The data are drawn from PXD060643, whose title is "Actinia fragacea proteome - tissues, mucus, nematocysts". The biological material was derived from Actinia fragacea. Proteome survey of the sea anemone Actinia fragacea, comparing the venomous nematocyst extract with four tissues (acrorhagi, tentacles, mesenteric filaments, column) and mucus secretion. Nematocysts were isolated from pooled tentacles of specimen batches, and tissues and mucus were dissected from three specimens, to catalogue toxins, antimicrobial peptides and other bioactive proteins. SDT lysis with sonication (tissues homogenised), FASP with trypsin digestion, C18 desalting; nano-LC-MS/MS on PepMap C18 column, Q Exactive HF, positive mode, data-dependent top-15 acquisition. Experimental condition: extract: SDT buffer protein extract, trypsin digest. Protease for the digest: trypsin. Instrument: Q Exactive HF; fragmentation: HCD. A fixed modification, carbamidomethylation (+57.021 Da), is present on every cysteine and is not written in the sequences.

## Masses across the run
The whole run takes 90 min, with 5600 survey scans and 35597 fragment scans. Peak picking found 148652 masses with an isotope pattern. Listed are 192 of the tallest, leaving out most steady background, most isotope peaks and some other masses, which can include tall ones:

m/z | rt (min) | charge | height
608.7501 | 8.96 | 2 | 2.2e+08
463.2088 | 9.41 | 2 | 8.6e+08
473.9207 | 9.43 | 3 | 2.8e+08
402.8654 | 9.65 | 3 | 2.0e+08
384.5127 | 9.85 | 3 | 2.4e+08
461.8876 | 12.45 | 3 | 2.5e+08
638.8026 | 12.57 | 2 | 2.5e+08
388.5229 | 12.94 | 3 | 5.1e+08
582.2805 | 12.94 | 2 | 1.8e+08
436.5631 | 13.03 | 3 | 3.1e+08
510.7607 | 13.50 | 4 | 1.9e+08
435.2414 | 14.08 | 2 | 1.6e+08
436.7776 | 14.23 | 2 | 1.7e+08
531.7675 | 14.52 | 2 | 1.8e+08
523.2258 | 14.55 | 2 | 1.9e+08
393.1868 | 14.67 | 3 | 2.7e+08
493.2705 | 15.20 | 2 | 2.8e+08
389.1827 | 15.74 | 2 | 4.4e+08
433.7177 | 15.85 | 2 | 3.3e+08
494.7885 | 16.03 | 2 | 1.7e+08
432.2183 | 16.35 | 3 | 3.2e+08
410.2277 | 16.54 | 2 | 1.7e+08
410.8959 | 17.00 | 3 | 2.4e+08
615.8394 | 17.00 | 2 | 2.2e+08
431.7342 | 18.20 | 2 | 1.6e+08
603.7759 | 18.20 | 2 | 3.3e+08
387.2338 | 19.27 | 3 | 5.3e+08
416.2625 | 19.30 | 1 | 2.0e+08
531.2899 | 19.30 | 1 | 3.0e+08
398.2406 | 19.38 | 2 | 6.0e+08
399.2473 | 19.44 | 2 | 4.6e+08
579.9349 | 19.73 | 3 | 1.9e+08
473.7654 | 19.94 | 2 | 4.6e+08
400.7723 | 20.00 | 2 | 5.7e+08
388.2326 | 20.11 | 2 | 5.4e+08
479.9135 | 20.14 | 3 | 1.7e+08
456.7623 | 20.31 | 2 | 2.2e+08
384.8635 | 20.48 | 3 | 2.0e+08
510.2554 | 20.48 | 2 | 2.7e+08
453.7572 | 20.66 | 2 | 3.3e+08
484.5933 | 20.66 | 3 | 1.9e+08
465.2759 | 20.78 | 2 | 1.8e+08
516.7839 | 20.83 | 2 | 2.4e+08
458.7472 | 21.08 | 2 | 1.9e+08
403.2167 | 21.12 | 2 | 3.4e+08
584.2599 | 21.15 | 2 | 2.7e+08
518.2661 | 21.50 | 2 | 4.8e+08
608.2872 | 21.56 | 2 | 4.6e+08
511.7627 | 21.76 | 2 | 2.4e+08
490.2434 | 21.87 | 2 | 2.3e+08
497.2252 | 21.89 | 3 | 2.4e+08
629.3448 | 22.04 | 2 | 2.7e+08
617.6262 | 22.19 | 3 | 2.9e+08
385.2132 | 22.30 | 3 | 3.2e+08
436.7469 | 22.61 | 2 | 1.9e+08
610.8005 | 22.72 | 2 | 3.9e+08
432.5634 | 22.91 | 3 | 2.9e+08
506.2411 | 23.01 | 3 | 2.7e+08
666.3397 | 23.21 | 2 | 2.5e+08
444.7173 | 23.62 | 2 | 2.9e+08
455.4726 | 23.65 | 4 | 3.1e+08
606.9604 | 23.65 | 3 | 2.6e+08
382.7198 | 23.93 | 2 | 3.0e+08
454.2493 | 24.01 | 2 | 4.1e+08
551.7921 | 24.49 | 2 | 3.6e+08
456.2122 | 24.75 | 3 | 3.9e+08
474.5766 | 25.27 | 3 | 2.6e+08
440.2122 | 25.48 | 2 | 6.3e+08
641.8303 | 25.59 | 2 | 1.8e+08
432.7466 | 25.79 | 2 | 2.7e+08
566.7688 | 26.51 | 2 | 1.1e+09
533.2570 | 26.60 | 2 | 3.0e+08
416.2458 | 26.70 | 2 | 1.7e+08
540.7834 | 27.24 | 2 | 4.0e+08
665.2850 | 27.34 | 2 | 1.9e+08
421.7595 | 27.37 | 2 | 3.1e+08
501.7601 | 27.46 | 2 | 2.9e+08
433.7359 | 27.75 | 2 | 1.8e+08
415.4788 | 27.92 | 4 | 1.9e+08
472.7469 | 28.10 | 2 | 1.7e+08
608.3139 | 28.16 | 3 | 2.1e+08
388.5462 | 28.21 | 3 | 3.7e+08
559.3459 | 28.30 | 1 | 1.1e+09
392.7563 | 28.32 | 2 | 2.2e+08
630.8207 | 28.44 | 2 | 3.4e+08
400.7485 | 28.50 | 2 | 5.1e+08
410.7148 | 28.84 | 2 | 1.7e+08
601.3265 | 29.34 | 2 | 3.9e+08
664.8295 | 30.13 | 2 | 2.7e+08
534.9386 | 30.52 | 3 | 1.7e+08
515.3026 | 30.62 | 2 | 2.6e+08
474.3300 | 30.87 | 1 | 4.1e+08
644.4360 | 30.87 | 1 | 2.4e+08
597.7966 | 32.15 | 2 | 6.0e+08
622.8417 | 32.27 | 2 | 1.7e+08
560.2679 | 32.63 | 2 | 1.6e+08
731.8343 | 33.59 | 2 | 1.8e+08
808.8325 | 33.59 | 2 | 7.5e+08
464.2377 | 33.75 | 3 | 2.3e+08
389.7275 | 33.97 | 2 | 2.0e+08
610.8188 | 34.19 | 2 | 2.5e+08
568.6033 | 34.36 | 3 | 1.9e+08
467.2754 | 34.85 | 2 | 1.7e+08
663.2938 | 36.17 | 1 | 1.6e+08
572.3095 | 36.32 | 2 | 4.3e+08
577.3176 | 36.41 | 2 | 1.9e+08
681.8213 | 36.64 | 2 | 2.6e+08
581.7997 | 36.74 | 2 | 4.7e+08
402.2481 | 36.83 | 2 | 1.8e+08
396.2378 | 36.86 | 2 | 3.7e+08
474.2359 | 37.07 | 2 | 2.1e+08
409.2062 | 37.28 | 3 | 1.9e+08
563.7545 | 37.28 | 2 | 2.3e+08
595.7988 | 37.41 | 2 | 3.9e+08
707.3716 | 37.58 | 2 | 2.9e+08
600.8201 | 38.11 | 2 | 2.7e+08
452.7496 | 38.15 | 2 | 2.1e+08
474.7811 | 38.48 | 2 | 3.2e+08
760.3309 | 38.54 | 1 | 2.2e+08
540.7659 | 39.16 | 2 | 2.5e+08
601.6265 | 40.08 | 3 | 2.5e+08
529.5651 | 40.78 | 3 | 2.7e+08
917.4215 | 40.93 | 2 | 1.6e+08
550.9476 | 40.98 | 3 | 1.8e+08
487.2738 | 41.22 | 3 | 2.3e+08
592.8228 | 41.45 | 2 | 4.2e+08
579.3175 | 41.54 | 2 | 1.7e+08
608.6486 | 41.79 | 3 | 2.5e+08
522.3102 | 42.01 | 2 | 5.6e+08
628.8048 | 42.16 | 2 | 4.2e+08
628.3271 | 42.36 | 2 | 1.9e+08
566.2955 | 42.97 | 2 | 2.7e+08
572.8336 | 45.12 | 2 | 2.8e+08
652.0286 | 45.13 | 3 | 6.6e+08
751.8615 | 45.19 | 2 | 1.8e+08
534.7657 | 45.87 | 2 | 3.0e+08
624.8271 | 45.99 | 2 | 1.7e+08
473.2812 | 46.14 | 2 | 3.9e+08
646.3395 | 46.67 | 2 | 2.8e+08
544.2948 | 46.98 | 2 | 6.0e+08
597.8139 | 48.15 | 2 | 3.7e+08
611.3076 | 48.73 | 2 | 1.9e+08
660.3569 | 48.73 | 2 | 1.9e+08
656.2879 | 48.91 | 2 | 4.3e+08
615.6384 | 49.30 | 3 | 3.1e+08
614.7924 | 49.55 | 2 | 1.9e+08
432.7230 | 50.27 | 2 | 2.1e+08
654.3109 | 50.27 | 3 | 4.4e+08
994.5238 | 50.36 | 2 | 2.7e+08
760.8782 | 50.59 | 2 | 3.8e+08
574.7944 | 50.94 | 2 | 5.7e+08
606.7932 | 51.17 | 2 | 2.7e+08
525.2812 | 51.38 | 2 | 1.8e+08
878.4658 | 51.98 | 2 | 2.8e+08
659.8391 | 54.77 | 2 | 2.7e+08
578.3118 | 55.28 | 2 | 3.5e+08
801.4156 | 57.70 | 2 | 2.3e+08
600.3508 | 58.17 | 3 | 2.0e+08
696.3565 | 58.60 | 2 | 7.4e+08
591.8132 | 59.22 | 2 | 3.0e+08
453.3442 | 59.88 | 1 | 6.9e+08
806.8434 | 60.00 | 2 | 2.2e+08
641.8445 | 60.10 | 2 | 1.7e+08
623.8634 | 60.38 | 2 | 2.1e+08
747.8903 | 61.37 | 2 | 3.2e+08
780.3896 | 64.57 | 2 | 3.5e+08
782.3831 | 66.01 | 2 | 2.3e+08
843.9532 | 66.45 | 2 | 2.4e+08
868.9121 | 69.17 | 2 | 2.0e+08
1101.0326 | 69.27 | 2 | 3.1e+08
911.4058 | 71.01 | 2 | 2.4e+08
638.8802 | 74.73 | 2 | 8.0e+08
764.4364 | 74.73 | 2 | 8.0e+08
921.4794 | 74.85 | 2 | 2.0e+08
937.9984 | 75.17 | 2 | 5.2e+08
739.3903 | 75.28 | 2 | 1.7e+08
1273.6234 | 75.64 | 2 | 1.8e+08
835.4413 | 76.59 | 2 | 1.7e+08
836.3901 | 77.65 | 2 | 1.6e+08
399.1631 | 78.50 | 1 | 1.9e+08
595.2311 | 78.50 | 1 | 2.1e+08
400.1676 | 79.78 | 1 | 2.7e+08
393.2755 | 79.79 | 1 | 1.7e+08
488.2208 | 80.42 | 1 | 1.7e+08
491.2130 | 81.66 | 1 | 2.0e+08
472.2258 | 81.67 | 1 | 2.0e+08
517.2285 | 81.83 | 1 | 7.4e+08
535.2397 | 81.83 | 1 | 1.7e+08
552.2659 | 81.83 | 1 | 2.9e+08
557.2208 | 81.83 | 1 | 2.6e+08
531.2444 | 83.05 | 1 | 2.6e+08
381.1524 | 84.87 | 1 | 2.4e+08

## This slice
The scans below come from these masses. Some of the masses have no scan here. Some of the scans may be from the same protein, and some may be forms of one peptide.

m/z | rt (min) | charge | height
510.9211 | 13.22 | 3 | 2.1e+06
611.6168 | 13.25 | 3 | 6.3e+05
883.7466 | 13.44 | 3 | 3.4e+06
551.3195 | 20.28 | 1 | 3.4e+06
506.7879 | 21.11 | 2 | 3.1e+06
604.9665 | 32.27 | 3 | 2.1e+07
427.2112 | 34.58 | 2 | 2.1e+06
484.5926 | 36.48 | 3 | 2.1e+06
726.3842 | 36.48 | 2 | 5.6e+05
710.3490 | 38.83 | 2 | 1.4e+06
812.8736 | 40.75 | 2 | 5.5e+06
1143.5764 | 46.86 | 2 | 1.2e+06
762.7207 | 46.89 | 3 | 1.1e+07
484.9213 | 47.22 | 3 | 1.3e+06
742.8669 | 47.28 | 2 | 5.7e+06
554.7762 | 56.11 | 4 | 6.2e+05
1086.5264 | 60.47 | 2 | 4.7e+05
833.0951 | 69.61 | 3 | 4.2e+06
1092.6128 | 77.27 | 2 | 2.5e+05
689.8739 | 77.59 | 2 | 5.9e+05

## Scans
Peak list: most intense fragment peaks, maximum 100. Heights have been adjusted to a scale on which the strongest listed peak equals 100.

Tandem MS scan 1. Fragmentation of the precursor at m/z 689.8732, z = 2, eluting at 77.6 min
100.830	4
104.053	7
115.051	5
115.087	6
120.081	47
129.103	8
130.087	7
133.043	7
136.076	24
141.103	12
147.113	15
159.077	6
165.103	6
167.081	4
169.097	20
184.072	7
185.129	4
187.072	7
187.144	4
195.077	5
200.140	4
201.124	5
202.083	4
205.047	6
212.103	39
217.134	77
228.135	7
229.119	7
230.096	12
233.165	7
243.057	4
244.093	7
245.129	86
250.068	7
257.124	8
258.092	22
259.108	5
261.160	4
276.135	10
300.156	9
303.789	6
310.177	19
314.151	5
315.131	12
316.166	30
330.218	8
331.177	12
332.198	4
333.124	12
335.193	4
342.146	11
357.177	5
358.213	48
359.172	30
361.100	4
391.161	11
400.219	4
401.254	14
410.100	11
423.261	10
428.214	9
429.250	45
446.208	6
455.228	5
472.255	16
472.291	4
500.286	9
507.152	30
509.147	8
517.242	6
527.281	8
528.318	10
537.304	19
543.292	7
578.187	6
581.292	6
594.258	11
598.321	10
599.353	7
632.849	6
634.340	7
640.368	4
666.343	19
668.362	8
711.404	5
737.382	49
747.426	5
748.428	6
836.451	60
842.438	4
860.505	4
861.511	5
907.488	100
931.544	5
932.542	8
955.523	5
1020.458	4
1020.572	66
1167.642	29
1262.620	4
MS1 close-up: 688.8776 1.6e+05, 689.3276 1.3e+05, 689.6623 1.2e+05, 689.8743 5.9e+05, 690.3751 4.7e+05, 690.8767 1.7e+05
Ions assigned:
y1	147.113
y2	310.177
y3	423.261
y4	537.304
y5	666.343
y6	737.382
y7	836.451
y8	907.488
y9	1020.572
y10	1167.642
y11(2+)	632.849
b1	115.051
b2	212.103
b3	359.172
b4	472.255
b5	543.292
b8	842.438
y1-18	129.103
y1-17	130.087
a3	331.177
internal LA	185.129
internal NL-28	200.140
internal PF-28	217.134
internal NL	228.135
internal FL-28	233.165
internal EN	244.093
internal PF	245.129
internal FL	261.160
internal VAE	300.156
internal AEN	315.131
internal FLA	332.198
internal ENL	357.177
internal PFL	358.213
internal AENL	428.214
internal PFLA	429.250
internal PFLAV	528.318
internal PFLAVA	599.353
immonium F	120.081
immonium Y	136.076
Possible peptides: {"[Carbamyl]-APFLAVAENLYK": "leaning"}

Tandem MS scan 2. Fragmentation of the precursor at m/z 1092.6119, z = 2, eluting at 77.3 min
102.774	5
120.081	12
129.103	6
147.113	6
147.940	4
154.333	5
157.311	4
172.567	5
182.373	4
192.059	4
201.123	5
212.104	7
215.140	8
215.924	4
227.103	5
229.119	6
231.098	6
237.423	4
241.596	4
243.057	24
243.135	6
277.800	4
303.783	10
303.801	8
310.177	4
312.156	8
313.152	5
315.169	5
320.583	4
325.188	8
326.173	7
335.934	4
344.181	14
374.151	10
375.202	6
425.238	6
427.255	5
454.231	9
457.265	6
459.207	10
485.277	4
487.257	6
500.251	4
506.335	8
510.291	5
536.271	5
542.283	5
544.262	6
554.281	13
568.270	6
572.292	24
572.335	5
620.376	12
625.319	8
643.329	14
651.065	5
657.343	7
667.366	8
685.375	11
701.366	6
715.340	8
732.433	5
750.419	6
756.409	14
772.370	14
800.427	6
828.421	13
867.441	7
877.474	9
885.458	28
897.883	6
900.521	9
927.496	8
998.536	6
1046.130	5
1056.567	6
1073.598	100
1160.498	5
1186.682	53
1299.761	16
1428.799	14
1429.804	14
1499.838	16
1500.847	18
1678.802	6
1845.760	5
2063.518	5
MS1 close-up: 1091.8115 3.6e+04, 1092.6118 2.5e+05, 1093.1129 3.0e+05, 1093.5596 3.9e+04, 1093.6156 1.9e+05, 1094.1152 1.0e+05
Ions assigned:
y1	147.113
y4	506.335
y5	620.376
y7	877.474
y9	1073.598
y10	1186.682
y11	1299.761
y12	1428.799
y13	1499.838
y13(2+)	750.419
b2	229.119
b5	572.292
b6	685.375
b7	756.409
b8	885.458
b9	998.536
y1-18	129.103
y9-17	1056.567
b4-18	425.238
b5-18	554.281
b6-18	667.366
b8-18	867.441
a2	201.123
internal IT	215.140
internal TE	231.098
internal EL	243.135
internal PVQ	325.188
internal ITE-18	326.173
internal ITE	344.181
internal NFL	375.202
internal LAEI	427.255
internal PVQE	454.231
internal ITEL	457.265
internal DITE	459.207
internal PVQEN	568.270
internal PVQENF	715.340
immonium F	120.081
y12+i	1429.804
y13+i	1500.847
Possible peptides: {"LDITELAEILPVQENFLVK": "confident"}

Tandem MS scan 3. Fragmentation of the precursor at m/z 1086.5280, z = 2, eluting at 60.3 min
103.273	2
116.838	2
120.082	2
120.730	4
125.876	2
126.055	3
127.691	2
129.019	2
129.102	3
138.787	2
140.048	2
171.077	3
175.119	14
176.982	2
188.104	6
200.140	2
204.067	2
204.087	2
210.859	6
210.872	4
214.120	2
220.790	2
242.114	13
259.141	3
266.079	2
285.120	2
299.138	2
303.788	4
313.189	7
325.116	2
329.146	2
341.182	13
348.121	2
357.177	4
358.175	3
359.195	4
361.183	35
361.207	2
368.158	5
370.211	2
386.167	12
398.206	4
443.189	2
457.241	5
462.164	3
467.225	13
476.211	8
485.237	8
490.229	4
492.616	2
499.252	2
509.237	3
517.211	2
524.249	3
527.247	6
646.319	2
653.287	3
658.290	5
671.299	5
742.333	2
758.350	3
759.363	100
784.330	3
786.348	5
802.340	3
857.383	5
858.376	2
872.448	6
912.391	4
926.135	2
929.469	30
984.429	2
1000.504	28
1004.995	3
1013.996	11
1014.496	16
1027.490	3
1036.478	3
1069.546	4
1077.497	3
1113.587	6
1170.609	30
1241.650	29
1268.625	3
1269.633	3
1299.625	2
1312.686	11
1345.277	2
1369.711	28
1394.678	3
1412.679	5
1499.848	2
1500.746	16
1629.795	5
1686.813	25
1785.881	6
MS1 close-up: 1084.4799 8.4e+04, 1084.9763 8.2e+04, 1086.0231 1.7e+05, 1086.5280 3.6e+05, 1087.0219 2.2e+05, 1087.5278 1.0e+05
Ions assigned:
y1	175.119
y3	361.183
y4	476.211
y6	646.319
y13	1241.650
y14	1312.686
y15	1369.711
y16	1500.746
y17	1629.795
y18	1686.813
y19	1785.881
y22(2+)	1013.996
b5	386.167
b6	485.237
b8	671.299
b9	802.340
y22-18(2+)	1004.995
b5-18	368.158
b6-18	467.225
b7-18	524.249
b8-18	653.287
b9-18	784.330
b11-18	912.391
a5	358.175
a6	457.241
internal P[Oxidation]GA	242.114
internal SP[Oxidation]GA	329.146
internal P[Oxidation]GAV	341.182
internal AVGE	357.177
internal P[Oxidation]GAVG	398.206
internal P[Oxidation]GAVGE	527.247
y22(2+)+i	1014.496
Possible peptides: {"GSP[Oxidation]GAVGEMGASGLAGLPGIDGER selected as M+1": "fairly confident"}

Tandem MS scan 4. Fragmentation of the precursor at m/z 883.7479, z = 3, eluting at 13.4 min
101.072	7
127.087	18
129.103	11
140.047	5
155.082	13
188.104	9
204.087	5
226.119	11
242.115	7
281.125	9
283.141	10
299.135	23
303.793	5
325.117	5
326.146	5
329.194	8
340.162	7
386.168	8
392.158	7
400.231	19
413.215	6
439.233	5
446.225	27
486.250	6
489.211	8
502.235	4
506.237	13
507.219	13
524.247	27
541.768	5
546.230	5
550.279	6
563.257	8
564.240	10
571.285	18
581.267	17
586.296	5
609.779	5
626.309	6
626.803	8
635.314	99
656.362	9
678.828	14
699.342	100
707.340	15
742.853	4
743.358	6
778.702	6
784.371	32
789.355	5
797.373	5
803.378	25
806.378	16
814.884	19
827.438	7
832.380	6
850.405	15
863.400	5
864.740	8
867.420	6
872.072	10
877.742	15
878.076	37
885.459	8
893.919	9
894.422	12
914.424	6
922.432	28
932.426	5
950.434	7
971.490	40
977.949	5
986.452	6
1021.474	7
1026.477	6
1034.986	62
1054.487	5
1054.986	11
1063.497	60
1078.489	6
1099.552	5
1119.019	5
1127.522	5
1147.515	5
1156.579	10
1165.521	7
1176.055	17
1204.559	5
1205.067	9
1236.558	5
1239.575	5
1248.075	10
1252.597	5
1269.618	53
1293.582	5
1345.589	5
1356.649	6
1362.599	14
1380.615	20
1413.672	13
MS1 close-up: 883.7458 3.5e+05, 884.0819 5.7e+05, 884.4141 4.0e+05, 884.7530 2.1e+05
Ions assigned:
y3	329.194
y4	400.231
y6	586.296
y7	699.342
y8	827.438
y10	971.490
y10(2+)	486.250
y11	1099.552
y11(2+)	550.279
y12	1156.579
y13	1269.618
y13(2+)	635.314
y14	1356.649
y14(2+)	678.828
y15	1413.672
y15(2+)	707.340
y16(2+)	742.853
y18(2+)	814.884
y19(2+)	850.405
y20(2+)	893.919
y21(2+)	922.432
y22(2+)	986.452
y23(2+)	1034.986
y24(2+)	1063.497
y25(2+)	1127.522
y26(2+)	1176.055
y27(2+)	1204.559
y27(3+)	803.378
y29(3+)	864.740
b3	242.115
b4	299.135
b6	524.247
b7	581.267
b9	806.378
b10	863.400
b11	950.434
b12	1021.474
b13	1078.489
b14	1165.521
b15	1236.558
b16	1293.582
b17	1380.615
y11-17(2+)	541.768
y13-17	1252.597
y13-18(2+)	626.309
y13-17(2+)	626.803
y22-17(2+)	977.949
y23-17(2+)	1026.477
y24-18(2+)	1054.487
y24-17(2+)	1054.986
y25-17(2+)	1119.019
b4-18	281.125
b6-18	506.237
b6-17	507.219
b7-18	563.257
b7-17	564.240
b9-17	789.355
b11-18	932.426
b14-18	1147.515
b17-18	1362.599
precursor-18(3+)	877.742
precursor-17(3+)	878.076
internal GP-28	127.087
internal GP	155.082
internal PQ	226.119
internal GPQ	283.141
internal GPQG	340.162
internal SP[Oxidation]GQ	386.168
internal P[Oxidation]GQSGK	571.285
immonium Q	101.072
y16(2+)+i	743.358
y20(2+)+i	894.422
y27(2+)+i	1205.067
Possible peptides: {"GP[Oxidation]AGPQGPQGSAGSAGSP[Oxidation]GQSGKP[Oxidation]GEAGPR": "doubtful", "GPAGP[Oxidation]QGPQGSAGSAGSP[Oxidation]GQSGKP[Oxidation]GEAGPR": "doubtful", "P[Oxidation]GAGPQGPQGSAGSAGSP[Oxidation]GQSGKP[Oxidation]GEAGPR": "doubtful"}

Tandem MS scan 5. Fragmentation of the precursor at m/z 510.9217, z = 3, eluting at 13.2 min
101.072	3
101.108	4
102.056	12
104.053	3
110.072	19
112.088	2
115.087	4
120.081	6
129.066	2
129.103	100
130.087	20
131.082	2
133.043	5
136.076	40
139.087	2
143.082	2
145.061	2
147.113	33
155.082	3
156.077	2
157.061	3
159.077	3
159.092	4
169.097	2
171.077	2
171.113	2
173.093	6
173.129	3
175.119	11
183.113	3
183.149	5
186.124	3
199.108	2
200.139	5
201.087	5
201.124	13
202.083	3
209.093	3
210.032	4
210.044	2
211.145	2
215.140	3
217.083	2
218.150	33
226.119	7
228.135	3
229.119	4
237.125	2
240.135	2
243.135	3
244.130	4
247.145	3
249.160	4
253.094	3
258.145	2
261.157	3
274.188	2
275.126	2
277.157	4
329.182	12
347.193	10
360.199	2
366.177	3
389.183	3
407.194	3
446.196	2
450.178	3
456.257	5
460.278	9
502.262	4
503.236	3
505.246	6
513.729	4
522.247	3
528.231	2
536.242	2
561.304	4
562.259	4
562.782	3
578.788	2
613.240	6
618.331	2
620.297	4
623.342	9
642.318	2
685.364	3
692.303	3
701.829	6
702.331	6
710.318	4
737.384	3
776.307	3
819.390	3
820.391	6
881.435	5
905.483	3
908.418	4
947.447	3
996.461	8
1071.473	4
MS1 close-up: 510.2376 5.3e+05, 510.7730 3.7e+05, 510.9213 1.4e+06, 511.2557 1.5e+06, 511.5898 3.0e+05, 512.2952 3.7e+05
Ions assigned:
y1	147.113
y2	218.150
y3	347.193
y4	460.278
y5	623.342
y6	737.384
y8	881.435
y9	996.461
y10(2+)	562.782
y11(2+)	620.297
y12(2+)	701.829
b3	407.194
b8	908.418
b9	1071.473
b9(2+)	536.242
y1-18	129.103
y1-17	130.087
y2-18	200.139
y2-17	201.124
y3-18	329.182
b3-18	389.183
b8-17(2+)	446.196
a1	101.108
precursor-17(3+)	505.246
immonium E	102.056
immonium Y	136.076
y12(2+)+i	702.331
Possible peptides: {"KYDKDGSNYIEAK": "confident"}

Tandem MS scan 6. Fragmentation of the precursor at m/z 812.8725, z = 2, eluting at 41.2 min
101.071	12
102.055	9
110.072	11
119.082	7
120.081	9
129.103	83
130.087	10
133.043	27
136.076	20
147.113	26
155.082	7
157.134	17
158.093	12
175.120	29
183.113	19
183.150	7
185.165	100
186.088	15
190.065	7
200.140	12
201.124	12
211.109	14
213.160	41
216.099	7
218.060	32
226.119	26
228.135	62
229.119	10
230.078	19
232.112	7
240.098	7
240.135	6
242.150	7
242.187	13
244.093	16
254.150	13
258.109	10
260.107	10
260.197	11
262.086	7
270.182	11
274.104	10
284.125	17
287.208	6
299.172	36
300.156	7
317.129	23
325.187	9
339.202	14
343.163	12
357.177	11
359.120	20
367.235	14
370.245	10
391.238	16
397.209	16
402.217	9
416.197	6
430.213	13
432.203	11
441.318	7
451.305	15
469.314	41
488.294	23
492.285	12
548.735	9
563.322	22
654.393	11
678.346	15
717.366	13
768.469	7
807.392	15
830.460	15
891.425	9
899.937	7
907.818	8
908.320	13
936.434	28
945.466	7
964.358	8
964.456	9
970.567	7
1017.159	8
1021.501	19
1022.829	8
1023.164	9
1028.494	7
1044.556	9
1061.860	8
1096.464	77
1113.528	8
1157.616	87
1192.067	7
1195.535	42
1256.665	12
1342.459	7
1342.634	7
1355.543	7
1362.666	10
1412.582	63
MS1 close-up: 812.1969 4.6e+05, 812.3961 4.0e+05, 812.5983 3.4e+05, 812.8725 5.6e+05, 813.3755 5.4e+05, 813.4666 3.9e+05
Ions assigned:
y1	147.113
y2	260.197
y3	391.238
y4	492.285
y5	563.322
y6	678.346
y7	807.392
y8	936.434
y9	1096.464
y9(2+)	548.735
y10	1195.535
y12	1412.582
b2	213.160
b3	270.182
b4	430.213
y1-18	129.103
y1-17	130.087
a2	185.165
a3	242.187
a4	402.217
internal VGC	317.129
internal VGCV	416.197
immonium E	102.055
immonium C(cam)	133.043
Possible peptides: {"IVGCVCEEDATMIK": "confident"}
Probable second peptide in the scan: GALKVPAINVNDSVTK, charge 2, m/z 813.47; its peaks: b3 242.150, b4 370.245, b5 469.314, y11 1157.616

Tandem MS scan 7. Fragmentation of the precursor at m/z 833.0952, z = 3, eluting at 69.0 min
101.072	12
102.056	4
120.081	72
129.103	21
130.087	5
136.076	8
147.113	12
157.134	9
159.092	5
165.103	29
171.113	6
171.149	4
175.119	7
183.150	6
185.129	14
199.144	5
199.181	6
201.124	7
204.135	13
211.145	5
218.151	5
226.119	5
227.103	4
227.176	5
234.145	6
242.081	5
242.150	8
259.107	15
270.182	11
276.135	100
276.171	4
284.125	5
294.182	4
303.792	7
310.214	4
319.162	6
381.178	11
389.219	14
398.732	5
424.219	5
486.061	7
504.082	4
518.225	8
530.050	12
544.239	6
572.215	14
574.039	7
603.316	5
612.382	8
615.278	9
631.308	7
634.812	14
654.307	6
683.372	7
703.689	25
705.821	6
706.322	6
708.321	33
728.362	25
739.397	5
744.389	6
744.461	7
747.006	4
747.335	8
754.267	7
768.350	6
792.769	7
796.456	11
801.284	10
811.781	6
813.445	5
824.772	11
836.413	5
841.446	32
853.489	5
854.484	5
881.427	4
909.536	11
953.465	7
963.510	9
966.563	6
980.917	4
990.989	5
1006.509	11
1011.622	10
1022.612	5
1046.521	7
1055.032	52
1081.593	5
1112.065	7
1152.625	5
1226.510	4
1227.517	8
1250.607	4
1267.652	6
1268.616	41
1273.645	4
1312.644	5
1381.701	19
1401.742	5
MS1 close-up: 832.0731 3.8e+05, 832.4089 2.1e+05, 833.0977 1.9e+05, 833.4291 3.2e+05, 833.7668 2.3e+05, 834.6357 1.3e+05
Ions assigned:
y1	147.113
y3	424.219
y5	654.307
y6	768.350
y7	881.427
y10	1226.510
b6	683.372
b7	796.456
b7(2+)	398.732
b8	909.536
b9	1022.612
y1-18	129.103
y1-17	130.087
b2-18	226.119
b2-17	227.103
b17-18(2+)	963.510
immonium Q	101.072
immonium E	102.056
immonium F	120.081
immonium Y	136.076
y10+i	1227.517
Possible peptides: {"KDTPQIIIITFDDDINTENYK selected as M+1": "fairly confident"}

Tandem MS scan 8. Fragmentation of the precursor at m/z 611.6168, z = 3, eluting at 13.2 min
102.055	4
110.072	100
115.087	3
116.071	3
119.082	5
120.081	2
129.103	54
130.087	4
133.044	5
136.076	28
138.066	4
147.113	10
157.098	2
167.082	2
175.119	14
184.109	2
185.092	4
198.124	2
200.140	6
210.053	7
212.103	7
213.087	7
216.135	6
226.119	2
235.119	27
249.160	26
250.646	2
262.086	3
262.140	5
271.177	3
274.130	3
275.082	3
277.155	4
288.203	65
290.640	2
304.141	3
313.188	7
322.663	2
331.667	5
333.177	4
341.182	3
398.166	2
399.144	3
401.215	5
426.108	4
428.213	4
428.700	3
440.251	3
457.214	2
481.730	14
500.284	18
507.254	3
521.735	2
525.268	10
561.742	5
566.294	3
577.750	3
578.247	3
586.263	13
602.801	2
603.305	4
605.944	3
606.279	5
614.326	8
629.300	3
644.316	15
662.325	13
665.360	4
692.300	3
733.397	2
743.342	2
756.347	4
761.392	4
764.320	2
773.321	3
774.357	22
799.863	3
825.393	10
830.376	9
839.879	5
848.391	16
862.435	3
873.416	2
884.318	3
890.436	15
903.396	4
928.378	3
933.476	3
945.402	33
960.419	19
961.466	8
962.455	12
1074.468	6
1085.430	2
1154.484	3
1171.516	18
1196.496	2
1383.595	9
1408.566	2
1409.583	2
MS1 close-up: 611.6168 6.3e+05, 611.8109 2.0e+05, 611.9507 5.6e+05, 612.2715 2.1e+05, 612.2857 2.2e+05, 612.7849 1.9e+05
Ions assigned:
y1	175.119
y2	288.203
y4	500.284
y4(2+)	250.646
y5	614.326
y6	774.357
y7	903.396
y8	960.419
y9	1074.468
y10	1171.516
y10(2+)	586.263
y12	1383.595
y12(2+)	692.300
y13(2+)	756.347
y14(2+)	799.863
y15(2+)	848.391
b2	235.119
b6	662.325
b6(2+)	331.667
b8	873.416
b14(2+)	773.321
y2-17	271.177
y10-17	1154.484
y10-17(2+)	577.750
y15-17(2+)	839.879
b3-18	304.141
b6-18	644.316
b6-18(2+)	322.663
b8-18(2+)	428.213
b8-17(2+)	428.700
b9-17(2+)	457.214
b10-17(2+)	521.735
b14-18(2+)	764.320
precursor-17(3+)	605.944
internal PS-28	157.098
internal PS-18	167.082
internal PN-28	184.109
internal PS	185.092
internal SK-18	198.124
internal PN	212.103
internal PD	213.087
internal SK	216.135
internal CN	275.082
internal PSK	313.188
internal KPD	341.182
internal PNGE	398.166
internal PSKPD	525.268
immonium E	102.055
immonium H	110.072
immonium C(cam)	133.044
y10-17(2+)+i	578.247
precursor-17(3+)+i	606.279
Possible peptides: {"HPSKPDPNGECNPDLR": "confident"}
Probable second peptide in the scan: TCHCVNFGTK, charge 2, m/z 612.27; its peaks: y1 147.113, b2 262.086, b3 399.144, y5 566.294, y6 665.360, y7 825.393, y8 962.455

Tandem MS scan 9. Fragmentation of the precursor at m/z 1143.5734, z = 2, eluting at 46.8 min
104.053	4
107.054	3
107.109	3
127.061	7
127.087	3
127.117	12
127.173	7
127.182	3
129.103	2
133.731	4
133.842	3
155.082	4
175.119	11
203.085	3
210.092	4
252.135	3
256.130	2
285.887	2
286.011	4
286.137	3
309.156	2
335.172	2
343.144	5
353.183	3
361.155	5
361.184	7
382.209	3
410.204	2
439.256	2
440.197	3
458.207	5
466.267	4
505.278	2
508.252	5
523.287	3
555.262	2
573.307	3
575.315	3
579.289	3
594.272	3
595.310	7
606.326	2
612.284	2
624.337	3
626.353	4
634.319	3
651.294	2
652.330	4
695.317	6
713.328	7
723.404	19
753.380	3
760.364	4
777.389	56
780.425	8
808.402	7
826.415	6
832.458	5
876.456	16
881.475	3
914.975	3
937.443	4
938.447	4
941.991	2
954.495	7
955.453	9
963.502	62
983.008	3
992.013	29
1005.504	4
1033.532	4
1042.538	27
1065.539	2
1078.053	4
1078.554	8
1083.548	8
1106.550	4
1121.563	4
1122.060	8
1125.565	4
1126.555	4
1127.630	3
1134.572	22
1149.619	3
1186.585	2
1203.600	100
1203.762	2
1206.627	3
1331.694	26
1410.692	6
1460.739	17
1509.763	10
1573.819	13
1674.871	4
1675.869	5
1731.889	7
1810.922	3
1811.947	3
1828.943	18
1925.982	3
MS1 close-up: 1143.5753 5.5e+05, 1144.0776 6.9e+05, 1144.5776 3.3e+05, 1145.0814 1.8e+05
Ions assigned:
y1	175.119
y3	361.184
y4	508.252
y5	579.289
y7	777.389
y8	876.456
y9	1005.504
y10	1106.550
y11	1203.600
y12	1331.694
y13	1460.739
y14	1573.819
y15	1674.871
y16	1731.889
y17	1828.943
y17(2+)	914.975
y20(2+)	1042.538
y21(2+)	1078.053
b2	203.085
b4	361.155
b5	458.207
b6	555.262
b7	612.284
b8	713.328
b9	826.415
b10	955.453
b11	1083.548
b14	1410.692
b15	1509.763
b19	1925.982
y7-17	760.364
y11-17	1186.585
y17-18	1810.922
y20-18(2+)	1033.532
b4-18	343.144
b5-18	440.197
b7-18	594.272
b8-18	695.317
b9-18	808.402
b10-18	937.443
b11-18	1065.539
precursor-18(2+)	1134.572
internal GP-28	127.087
internal GP	155.082
internal GPP	252.135
internal TGP	256.130
internal GPPG	309.156
internal TGPP	353.183
internal PPGTL	466.267
internal PPGTLE	595.310
internal PGTLEK	626.353
immonium M	104.053
b10-18+i	938.447
y21(2+)+i	1078.554
y15+i	1675.869
Possible peptides: {"MATGPPGTLEKPTEVPTAFGER": "confident"}

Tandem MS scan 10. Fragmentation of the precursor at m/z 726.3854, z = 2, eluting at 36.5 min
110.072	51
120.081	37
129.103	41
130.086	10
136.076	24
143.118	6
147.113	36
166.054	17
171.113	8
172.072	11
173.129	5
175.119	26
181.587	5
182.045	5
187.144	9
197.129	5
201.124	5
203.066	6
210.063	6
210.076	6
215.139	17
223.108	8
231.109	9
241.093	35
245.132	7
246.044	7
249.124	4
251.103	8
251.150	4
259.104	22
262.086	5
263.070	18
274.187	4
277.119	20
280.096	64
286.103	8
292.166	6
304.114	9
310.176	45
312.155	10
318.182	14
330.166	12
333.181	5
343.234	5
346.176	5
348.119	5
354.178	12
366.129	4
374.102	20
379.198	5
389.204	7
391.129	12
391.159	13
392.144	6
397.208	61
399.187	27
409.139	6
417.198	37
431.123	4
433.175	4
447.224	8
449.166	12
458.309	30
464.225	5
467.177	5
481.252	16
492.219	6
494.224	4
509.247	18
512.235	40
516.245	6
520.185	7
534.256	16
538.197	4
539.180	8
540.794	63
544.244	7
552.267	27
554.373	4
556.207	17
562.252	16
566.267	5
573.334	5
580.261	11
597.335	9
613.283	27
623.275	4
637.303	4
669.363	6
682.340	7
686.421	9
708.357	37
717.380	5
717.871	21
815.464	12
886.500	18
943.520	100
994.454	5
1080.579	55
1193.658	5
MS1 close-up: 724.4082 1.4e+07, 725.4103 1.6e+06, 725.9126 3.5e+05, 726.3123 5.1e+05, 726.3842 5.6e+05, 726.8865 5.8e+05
Ions assigned:
y1	175.119
y2	274.187
y4	458.309
y5	573.334
y6	686.421
y7	815.464
y8	886.500
y9	943.520
y10	1080.579
y10(2+)	540.794
y11	1193.658
y11(2+)	597.335
y13(2+)	669.363
b2	172.072
b3	259.104
b5	509.247
b6	566.267
b7	637.303
b10	994.454
b3-18	241.093
b4-18	354.178
b5-17	492.219
a3	231.109
a5	481.252
precursor-18(2+)	717.380
precursor-17(2+)	717.871
immonium H	110.072
Possible peptides: {"NGSIHGAELDALVR": "confident"}

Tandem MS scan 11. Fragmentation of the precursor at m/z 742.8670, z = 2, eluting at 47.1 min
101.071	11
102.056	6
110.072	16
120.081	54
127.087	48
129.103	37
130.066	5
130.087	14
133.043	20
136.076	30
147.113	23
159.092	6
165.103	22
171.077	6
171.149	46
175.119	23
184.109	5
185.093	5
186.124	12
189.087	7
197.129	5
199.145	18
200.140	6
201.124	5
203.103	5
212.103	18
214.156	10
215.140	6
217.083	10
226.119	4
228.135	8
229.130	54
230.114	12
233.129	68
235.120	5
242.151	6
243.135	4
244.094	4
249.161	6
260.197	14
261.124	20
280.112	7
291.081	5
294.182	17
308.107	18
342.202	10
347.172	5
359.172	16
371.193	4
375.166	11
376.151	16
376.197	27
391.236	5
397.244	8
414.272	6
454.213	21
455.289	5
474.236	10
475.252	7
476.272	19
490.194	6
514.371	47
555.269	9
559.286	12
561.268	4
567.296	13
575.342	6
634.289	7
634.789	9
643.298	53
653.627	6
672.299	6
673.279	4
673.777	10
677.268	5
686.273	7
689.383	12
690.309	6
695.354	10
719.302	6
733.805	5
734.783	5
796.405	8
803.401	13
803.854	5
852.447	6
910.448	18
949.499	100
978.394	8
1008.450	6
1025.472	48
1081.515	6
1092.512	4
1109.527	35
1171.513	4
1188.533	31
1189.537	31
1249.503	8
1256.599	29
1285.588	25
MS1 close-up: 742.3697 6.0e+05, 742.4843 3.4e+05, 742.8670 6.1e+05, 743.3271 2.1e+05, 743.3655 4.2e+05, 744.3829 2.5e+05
Ions assigned: no ion series assigned
Possible peptides: no confident match

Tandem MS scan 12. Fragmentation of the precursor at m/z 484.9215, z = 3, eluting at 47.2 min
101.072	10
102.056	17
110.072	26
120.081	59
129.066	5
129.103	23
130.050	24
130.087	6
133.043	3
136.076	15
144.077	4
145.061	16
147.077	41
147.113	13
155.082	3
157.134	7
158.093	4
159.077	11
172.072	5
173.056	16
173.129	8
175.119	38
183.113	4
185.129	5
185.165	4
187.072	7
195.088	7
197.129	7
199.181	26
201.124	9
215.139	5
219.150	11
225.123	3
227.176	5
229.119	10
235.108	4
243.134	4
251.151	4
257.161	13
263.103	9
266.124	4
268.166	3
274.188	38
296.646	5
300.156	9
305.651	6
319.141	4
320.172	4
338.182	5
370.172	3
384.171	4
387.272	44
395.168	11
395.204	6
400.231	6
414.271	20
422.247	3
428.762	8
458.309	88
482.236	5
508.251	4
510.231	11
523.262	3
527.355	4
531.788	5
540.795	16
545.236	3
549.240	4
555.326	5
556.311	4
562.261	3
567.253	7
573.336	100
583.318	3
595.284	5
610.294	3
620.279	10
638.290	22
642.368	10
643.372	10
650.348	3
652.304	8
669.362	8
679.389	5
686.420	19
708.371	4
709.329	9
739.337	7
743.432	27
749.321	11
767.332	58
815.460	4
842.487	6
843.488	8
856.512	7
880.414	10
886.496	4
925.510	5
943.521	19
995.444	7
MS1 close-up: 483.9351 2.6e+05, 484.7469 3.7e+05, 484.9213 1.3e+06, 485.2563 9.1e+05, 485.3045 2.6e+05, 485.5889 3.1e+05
Against scan 10, this peptide measures about 0.99 Da heavier. The peaks in common include scan 10's y4, y5, y6, y7, y8, y9, y10(2+) and y13(2+). Shifted by that mass: scan 10's b2 to 173.056, b5 to 510.231, b6 to 567.253, b7 to 638.290, b10 to 995.444.
Ions assigned:
y1	175.119
y2	274.188
y3	387.272
y4	458.309
y5	573.336
y6	686.420
y7	815.460
y8	886.496
y9	943.521
y10(2+)	540.795
y13(2+)	669.362
b2	173.056
b5	510.231
b6	567.253
b7	638.290
b8	767.332
b8(2+)	384.171
b9	880.414
b10	995.444
y1-17	158.093
y2-17	257.161
y5-18	555.326
y5-17	556.311
y9-18	925.510
y10-18(2+)	531.788
b6-18	549.240
b7-18	620.279
b8-18	749.321
a2	145.061
a5	482.236
a7	610.294
a8	739.337
internal GA-28	101.072
internal GA	129.066
internal AL-28	157.134
internal DA-28	159.077
internal SI-28	173.129
internal SI-18	183.113
internal AL	185.129
internal DA	187.072
internal HG	195.088
internal SI	201.124
internal EL-28	215.139
internal EL-18	225.123
internal LD	229.119
internal EL	243.134
internal IH	251.151
internal HGA	266.124
internal LDA	300.156
internal SIH-18	320.172
internal SIH	338.182
internal HGAE	395.168
internal GSIH	395.204
immonium E	102.056
immonium H	110.072
Possible peptides: {"N[Deamidated]GSIHGAELDALVR": "confident"}

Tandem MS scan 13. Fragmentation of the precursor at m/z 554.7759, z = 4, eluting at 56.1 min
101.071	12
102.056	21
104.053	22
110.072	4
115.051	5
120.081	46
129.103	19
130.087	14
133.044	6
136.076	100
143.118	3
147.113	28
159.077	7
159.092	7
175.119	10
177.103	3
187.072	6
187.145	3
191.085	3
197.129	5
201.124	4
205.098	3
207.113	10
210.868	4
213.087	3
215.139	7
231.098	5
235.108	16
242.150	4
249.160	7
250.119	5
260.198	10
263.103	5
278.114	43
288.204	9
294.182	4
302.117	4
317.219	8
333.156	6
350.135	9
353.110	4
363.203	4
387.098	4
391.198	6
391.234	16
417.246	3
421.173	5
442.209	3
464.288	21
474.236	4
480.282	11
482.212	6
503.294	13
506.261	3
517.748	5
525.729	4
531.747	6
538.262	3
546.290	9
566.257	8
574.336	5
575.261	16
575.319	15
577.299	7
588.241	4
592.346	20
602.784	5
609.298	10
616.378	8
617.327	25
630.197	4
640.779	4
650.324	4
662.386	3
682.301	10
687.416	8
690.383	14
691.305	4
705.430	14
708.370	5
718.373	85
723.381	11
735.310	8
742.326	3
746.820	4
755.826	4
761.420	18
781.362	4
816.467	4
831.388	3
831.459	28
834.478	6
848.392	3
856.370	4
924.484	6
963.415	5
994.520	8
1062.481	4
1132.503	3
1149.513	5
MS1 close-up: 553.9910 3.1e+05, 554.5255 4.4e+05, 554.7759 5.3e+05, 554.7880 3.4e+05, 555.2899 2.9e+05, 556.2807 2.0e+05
Ions assigned:
y1	147.113
y2	260.198
y4	464.288
y5	592.346
y6	705.430
y7	834.478
y10(2+)	577.299
b2	263.103
b3	391.198
b8	963.415
b8(2+)	482.212
b9	1062.481
b9(2+)	531.747
b10	1149.513
b10(2+)	575.261
b11(2+)	640.779
b12(2+)	691.305
b13(2+)	755.826
y1-18	129.103
y1-17	130.087
y5-17	575.319
y7-18	816.467
b10-17	1132.503
b10-18(2+)	566.257
b12-18(2+)	682.301
b13-18(2+)	746.820
a2	235.108
a3	363.203
internal QGF	333.156
immonium Q	101.071
immonium E	102.056
immonium M	104.053
immonium F	120.081
Possible peptides: {"FDKDRDGEVSMTEIQGFLK selected as M+1": "confident"}

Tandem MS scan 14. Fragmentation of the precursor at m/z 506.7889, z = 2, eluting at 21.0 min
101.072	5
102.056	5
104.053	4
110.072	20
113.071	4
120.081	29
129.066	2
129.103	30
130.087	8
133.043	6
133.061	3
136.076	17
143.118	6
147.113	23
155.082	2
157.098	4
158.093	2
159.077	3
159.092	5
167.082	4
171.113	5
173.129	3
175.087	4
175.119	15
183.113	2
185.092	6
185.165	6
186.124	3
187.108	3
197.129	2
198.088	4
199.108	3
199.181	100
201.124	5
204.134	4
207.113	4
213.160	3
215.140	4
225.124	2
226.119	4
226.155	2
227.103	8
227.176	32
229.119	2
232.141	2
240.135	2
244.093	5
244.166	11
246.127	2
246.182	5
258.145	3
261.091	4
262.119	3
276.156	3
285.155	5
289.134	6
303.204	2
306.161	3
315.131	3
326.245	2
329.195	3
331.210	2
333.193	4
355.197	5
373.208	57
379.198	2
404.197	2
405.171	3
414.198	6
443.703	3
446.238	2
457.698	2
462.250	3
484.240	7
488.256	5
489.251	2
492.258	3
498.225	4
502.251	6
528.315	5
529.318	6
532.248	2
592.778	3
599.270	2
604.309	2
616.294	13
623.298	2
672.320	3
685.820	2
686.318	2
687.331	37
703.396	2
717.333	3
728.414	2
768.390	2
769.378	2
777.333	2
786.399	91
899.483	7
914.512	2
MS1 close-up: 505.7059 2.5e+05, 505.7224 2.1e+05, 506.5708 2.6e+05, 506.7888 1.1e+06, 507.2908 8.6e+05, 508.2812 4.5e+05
Ions assigned:
y1	147.113
y5	687.331
y6	786.399
y7	899.483
b2	227.176
b3	326.245
b6	703.396
y1-18	129.103
y1-17	130.087
y6-18	768.390
y6-17	769.378
a2	199.181
internal LV-28	185.165
internal LV	213.160
immonium Y	136.076
Possible peptides: {"LLVDYVYK": "tentative"}

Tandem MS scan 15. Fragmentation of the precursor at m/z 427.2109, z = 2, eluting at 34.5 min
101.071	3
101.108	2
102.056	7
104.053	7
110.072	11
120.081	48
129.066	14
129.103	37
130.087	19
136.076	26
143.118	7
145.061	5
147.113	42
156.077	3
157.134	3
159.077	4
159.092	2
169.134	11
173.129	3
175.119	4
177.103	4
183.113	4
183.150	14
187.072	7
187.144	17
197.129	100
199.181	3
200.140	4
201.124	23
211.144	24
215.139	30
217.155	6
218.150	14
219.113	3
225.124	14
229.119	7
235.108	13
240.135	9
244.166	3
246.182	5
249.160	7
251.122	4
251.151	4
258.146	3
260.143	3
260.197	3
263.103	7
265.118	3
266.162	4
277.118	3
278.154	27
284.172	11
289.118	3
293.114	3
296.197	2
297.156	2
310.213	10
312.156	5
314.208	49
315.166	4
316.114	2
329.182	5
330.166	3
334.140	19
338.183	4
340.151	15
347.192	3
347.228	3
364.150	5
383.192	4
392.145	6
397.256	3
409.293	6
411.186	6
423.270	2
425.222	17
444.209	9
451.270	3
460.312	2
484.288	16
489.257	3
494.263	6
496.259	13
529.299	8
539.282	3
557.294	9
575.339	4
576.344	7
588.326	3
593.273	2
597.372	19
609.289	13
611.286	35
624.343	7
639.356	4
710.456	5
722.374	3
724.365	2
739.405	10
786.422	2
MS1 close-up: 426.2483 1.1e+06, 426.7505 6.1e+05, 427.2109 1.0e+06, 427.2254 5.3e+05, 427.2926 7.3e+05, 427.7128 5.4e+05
Ions assigned:
y1	147.113
y2	278.154
y3	425.222
y4	496.259
y5	611.286
y6	724.365
y1-18	129.103
y1-17	130.087
y2-18	260.143
y5-18	593.273
b2-18	225.124
b3-18	340.151
b4-18	411.186
a1	102.056
a2	215.139
a3	330.166
internal DAF	334.140
immonium K	101.108
immonium M	104.053
immonium F	120.081
Possible peptides: {"EIDAFMK": "confident"}

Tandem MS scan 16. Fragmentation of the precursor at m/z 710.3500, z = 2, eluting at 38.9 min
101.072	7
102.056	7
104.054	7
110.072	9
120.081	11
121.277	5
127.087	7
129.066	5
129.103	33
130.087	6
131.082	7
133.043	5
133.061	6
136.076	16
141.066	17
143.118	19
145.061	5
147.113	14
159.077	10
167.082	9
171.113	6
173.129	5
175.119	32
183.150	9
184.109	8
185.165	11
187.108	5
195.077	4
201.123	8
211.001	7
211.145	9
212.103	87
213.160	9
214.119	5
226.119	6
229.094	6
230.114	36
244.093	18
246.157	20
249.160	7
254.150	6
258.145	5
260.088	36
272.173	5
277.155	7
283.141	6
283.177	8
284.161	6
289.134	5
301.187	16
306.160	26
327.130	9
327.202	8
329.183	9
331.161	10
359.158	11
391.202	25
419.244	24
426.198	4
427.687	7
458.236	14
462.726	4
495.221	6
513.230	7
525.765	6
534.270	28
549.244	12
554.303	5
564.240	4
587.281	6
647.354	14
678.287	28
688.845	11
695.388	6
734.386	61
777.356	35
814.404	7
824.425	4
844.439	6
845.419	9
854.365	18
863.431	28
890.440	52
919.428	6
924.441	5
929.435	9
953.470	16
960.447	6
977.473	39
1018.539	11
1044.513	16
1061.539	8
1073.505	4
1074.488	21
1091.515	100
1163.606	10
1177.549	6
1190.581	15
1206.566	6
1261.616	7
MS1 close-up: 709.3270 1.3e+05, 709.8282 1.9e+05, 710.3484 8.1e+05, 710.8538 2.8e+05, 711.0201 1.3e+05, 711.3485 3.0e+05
Ions assigned:
y1	175.119
y2	306.160
y3	419.244
y4	534.270
y5	647.354
y6	734.386
y7	863.431
y8	977.473
y9	1091.515
y10	1190.581
y11	1261.616
b2	159.077
b3	230.114
b4	329.183
y2-17	289.134
y7-18	845.419
y8-17	960.447
y9-18	1073.505
y9-17	1074.488
y10-17(2+)	587.281
b2-18	141.066
b3-18	212.103
b5-17	426.198
a2	131.082
a4	301.187
internal AV-28	143.118
internal AV	171.113
internal SI-28	173.129
internal SI	201.123
internal VN	214.119
internal NN	229.094
internal NE	244.093
immonium E	102.056
immonium M	104.054
Possible peptides: {"GTAVNNESIDIMR": "confident"}

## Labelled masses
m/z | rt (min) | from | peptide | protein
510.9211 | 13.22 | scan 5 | KYDKDGSNYIEAK | Calretinin-like isoform X1 (A0A6P8IY05)
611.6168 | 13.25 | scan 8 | HPSKPDPNGECNPDLR | Histone-binding protein RBBP7 (A0A6P8IZ31)
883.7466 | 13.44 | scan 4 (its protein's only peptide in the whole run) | GP[Oxidation]AGPQGPQGSAGSAGSP[Oxidation]GQSGKP[Oxidation]GEAGPR (only a guess) | Collagen alpha chain-like (A0A6P8IHH8), if the peptide is right (rests on one peptide)
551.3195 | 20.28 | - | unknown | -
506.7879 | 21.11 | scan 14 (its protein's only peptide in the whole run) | LLVDYVYK (uncertain) | Uncharacterized protein LOC116291632 (A0A6P8HID2), if the peptide is right (rests on one peptide)
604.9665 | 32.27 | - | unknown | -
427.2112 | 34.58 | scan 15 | EIDAFMK | Calretinin-like isoform X1 (A0A6P8IY05)
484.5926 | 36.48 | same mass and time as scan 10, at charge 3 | NGSIHGAELDALVR | Calretinin-like isoform X1 (A0A6P8IY05)
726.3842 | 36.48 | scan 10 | NGSIHGAELDALVR | Calretinin-like isoform X1 (A0A6P8IY05)
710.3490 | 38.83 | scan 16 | GTAVNNESIDIMR | Uncharacterized protein LOC116295164 (A0A6P8I1K6)
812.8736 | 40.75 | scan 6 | IVGCVCEEDATMIK | Cytochrome c oxidase subunit 5B, mitochondrial-like (A0A6P8HW62)
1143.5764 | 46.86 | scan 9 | MATGPPGTLEKPTEVPTAFGER | Cytochrome c oxidase subunit 5B, mitochondrial-like (A0A6P8HW62)
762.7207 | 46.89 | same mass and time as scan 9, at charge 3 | MATGPPGTLEKPTEVPTAFGER | Cytochrome c oxidase subunit 5B, mitochondrial-like (A0A6P8HW62)
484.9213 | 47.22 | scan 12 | N[Deamidated]GSIHGAELDALVR | Calretinin-like isoform X1 (A0A6P8IY05)
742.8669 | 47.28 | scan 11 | unknown | -
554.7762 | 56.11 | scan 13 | FDKDRDGEVSMTEIQGFLK selected as M+1 | Calretinin-like isoform X1 (A0A6P8IY05)
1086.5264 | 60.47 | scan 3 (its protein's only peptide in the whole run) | GSP[Oxidation]GAVGEMGASGLAGLPGIDGER selected as M+1 | Collagen alpha chain-like (A0A6P8IHH8) (rests on one peptide)
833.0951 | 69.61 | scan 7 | KDTPQIIIITFDDDINTENYK selected as M+1 | Uncharacterized protein LOC116291996 (A0A6P8HGW9)
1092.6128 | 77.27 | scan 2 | LDITELAEILPVQENFLVK | Calretinin-like isoform X1 (A0A6P8IY05)
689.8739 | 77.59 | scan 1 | [Carbamyl]-APFLAVAENLYK (uncertain) | Uncharacterized protein LOC116291996 (A0A6P8HGW9), if the peptide is right

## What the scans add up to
- Scans 2, 5, 10, 12, 13 and 15: 5 peptides of Calretinin-like isoform X1 (LOC116306418, A0A6P8IY05, Actinia tenebrosa). These scans cover residues 65-84, 119-137, 210-228 and 262-275 of its 331 residues.
- Scans 6 and 9: 2 peptides of Cytochrome c oxidase subunit 5B, mitochondrial-like (LOC116293576, A0A6P8HW62, Actinia tenebrosa). These scans cover residues 74-109 of its 139 residues.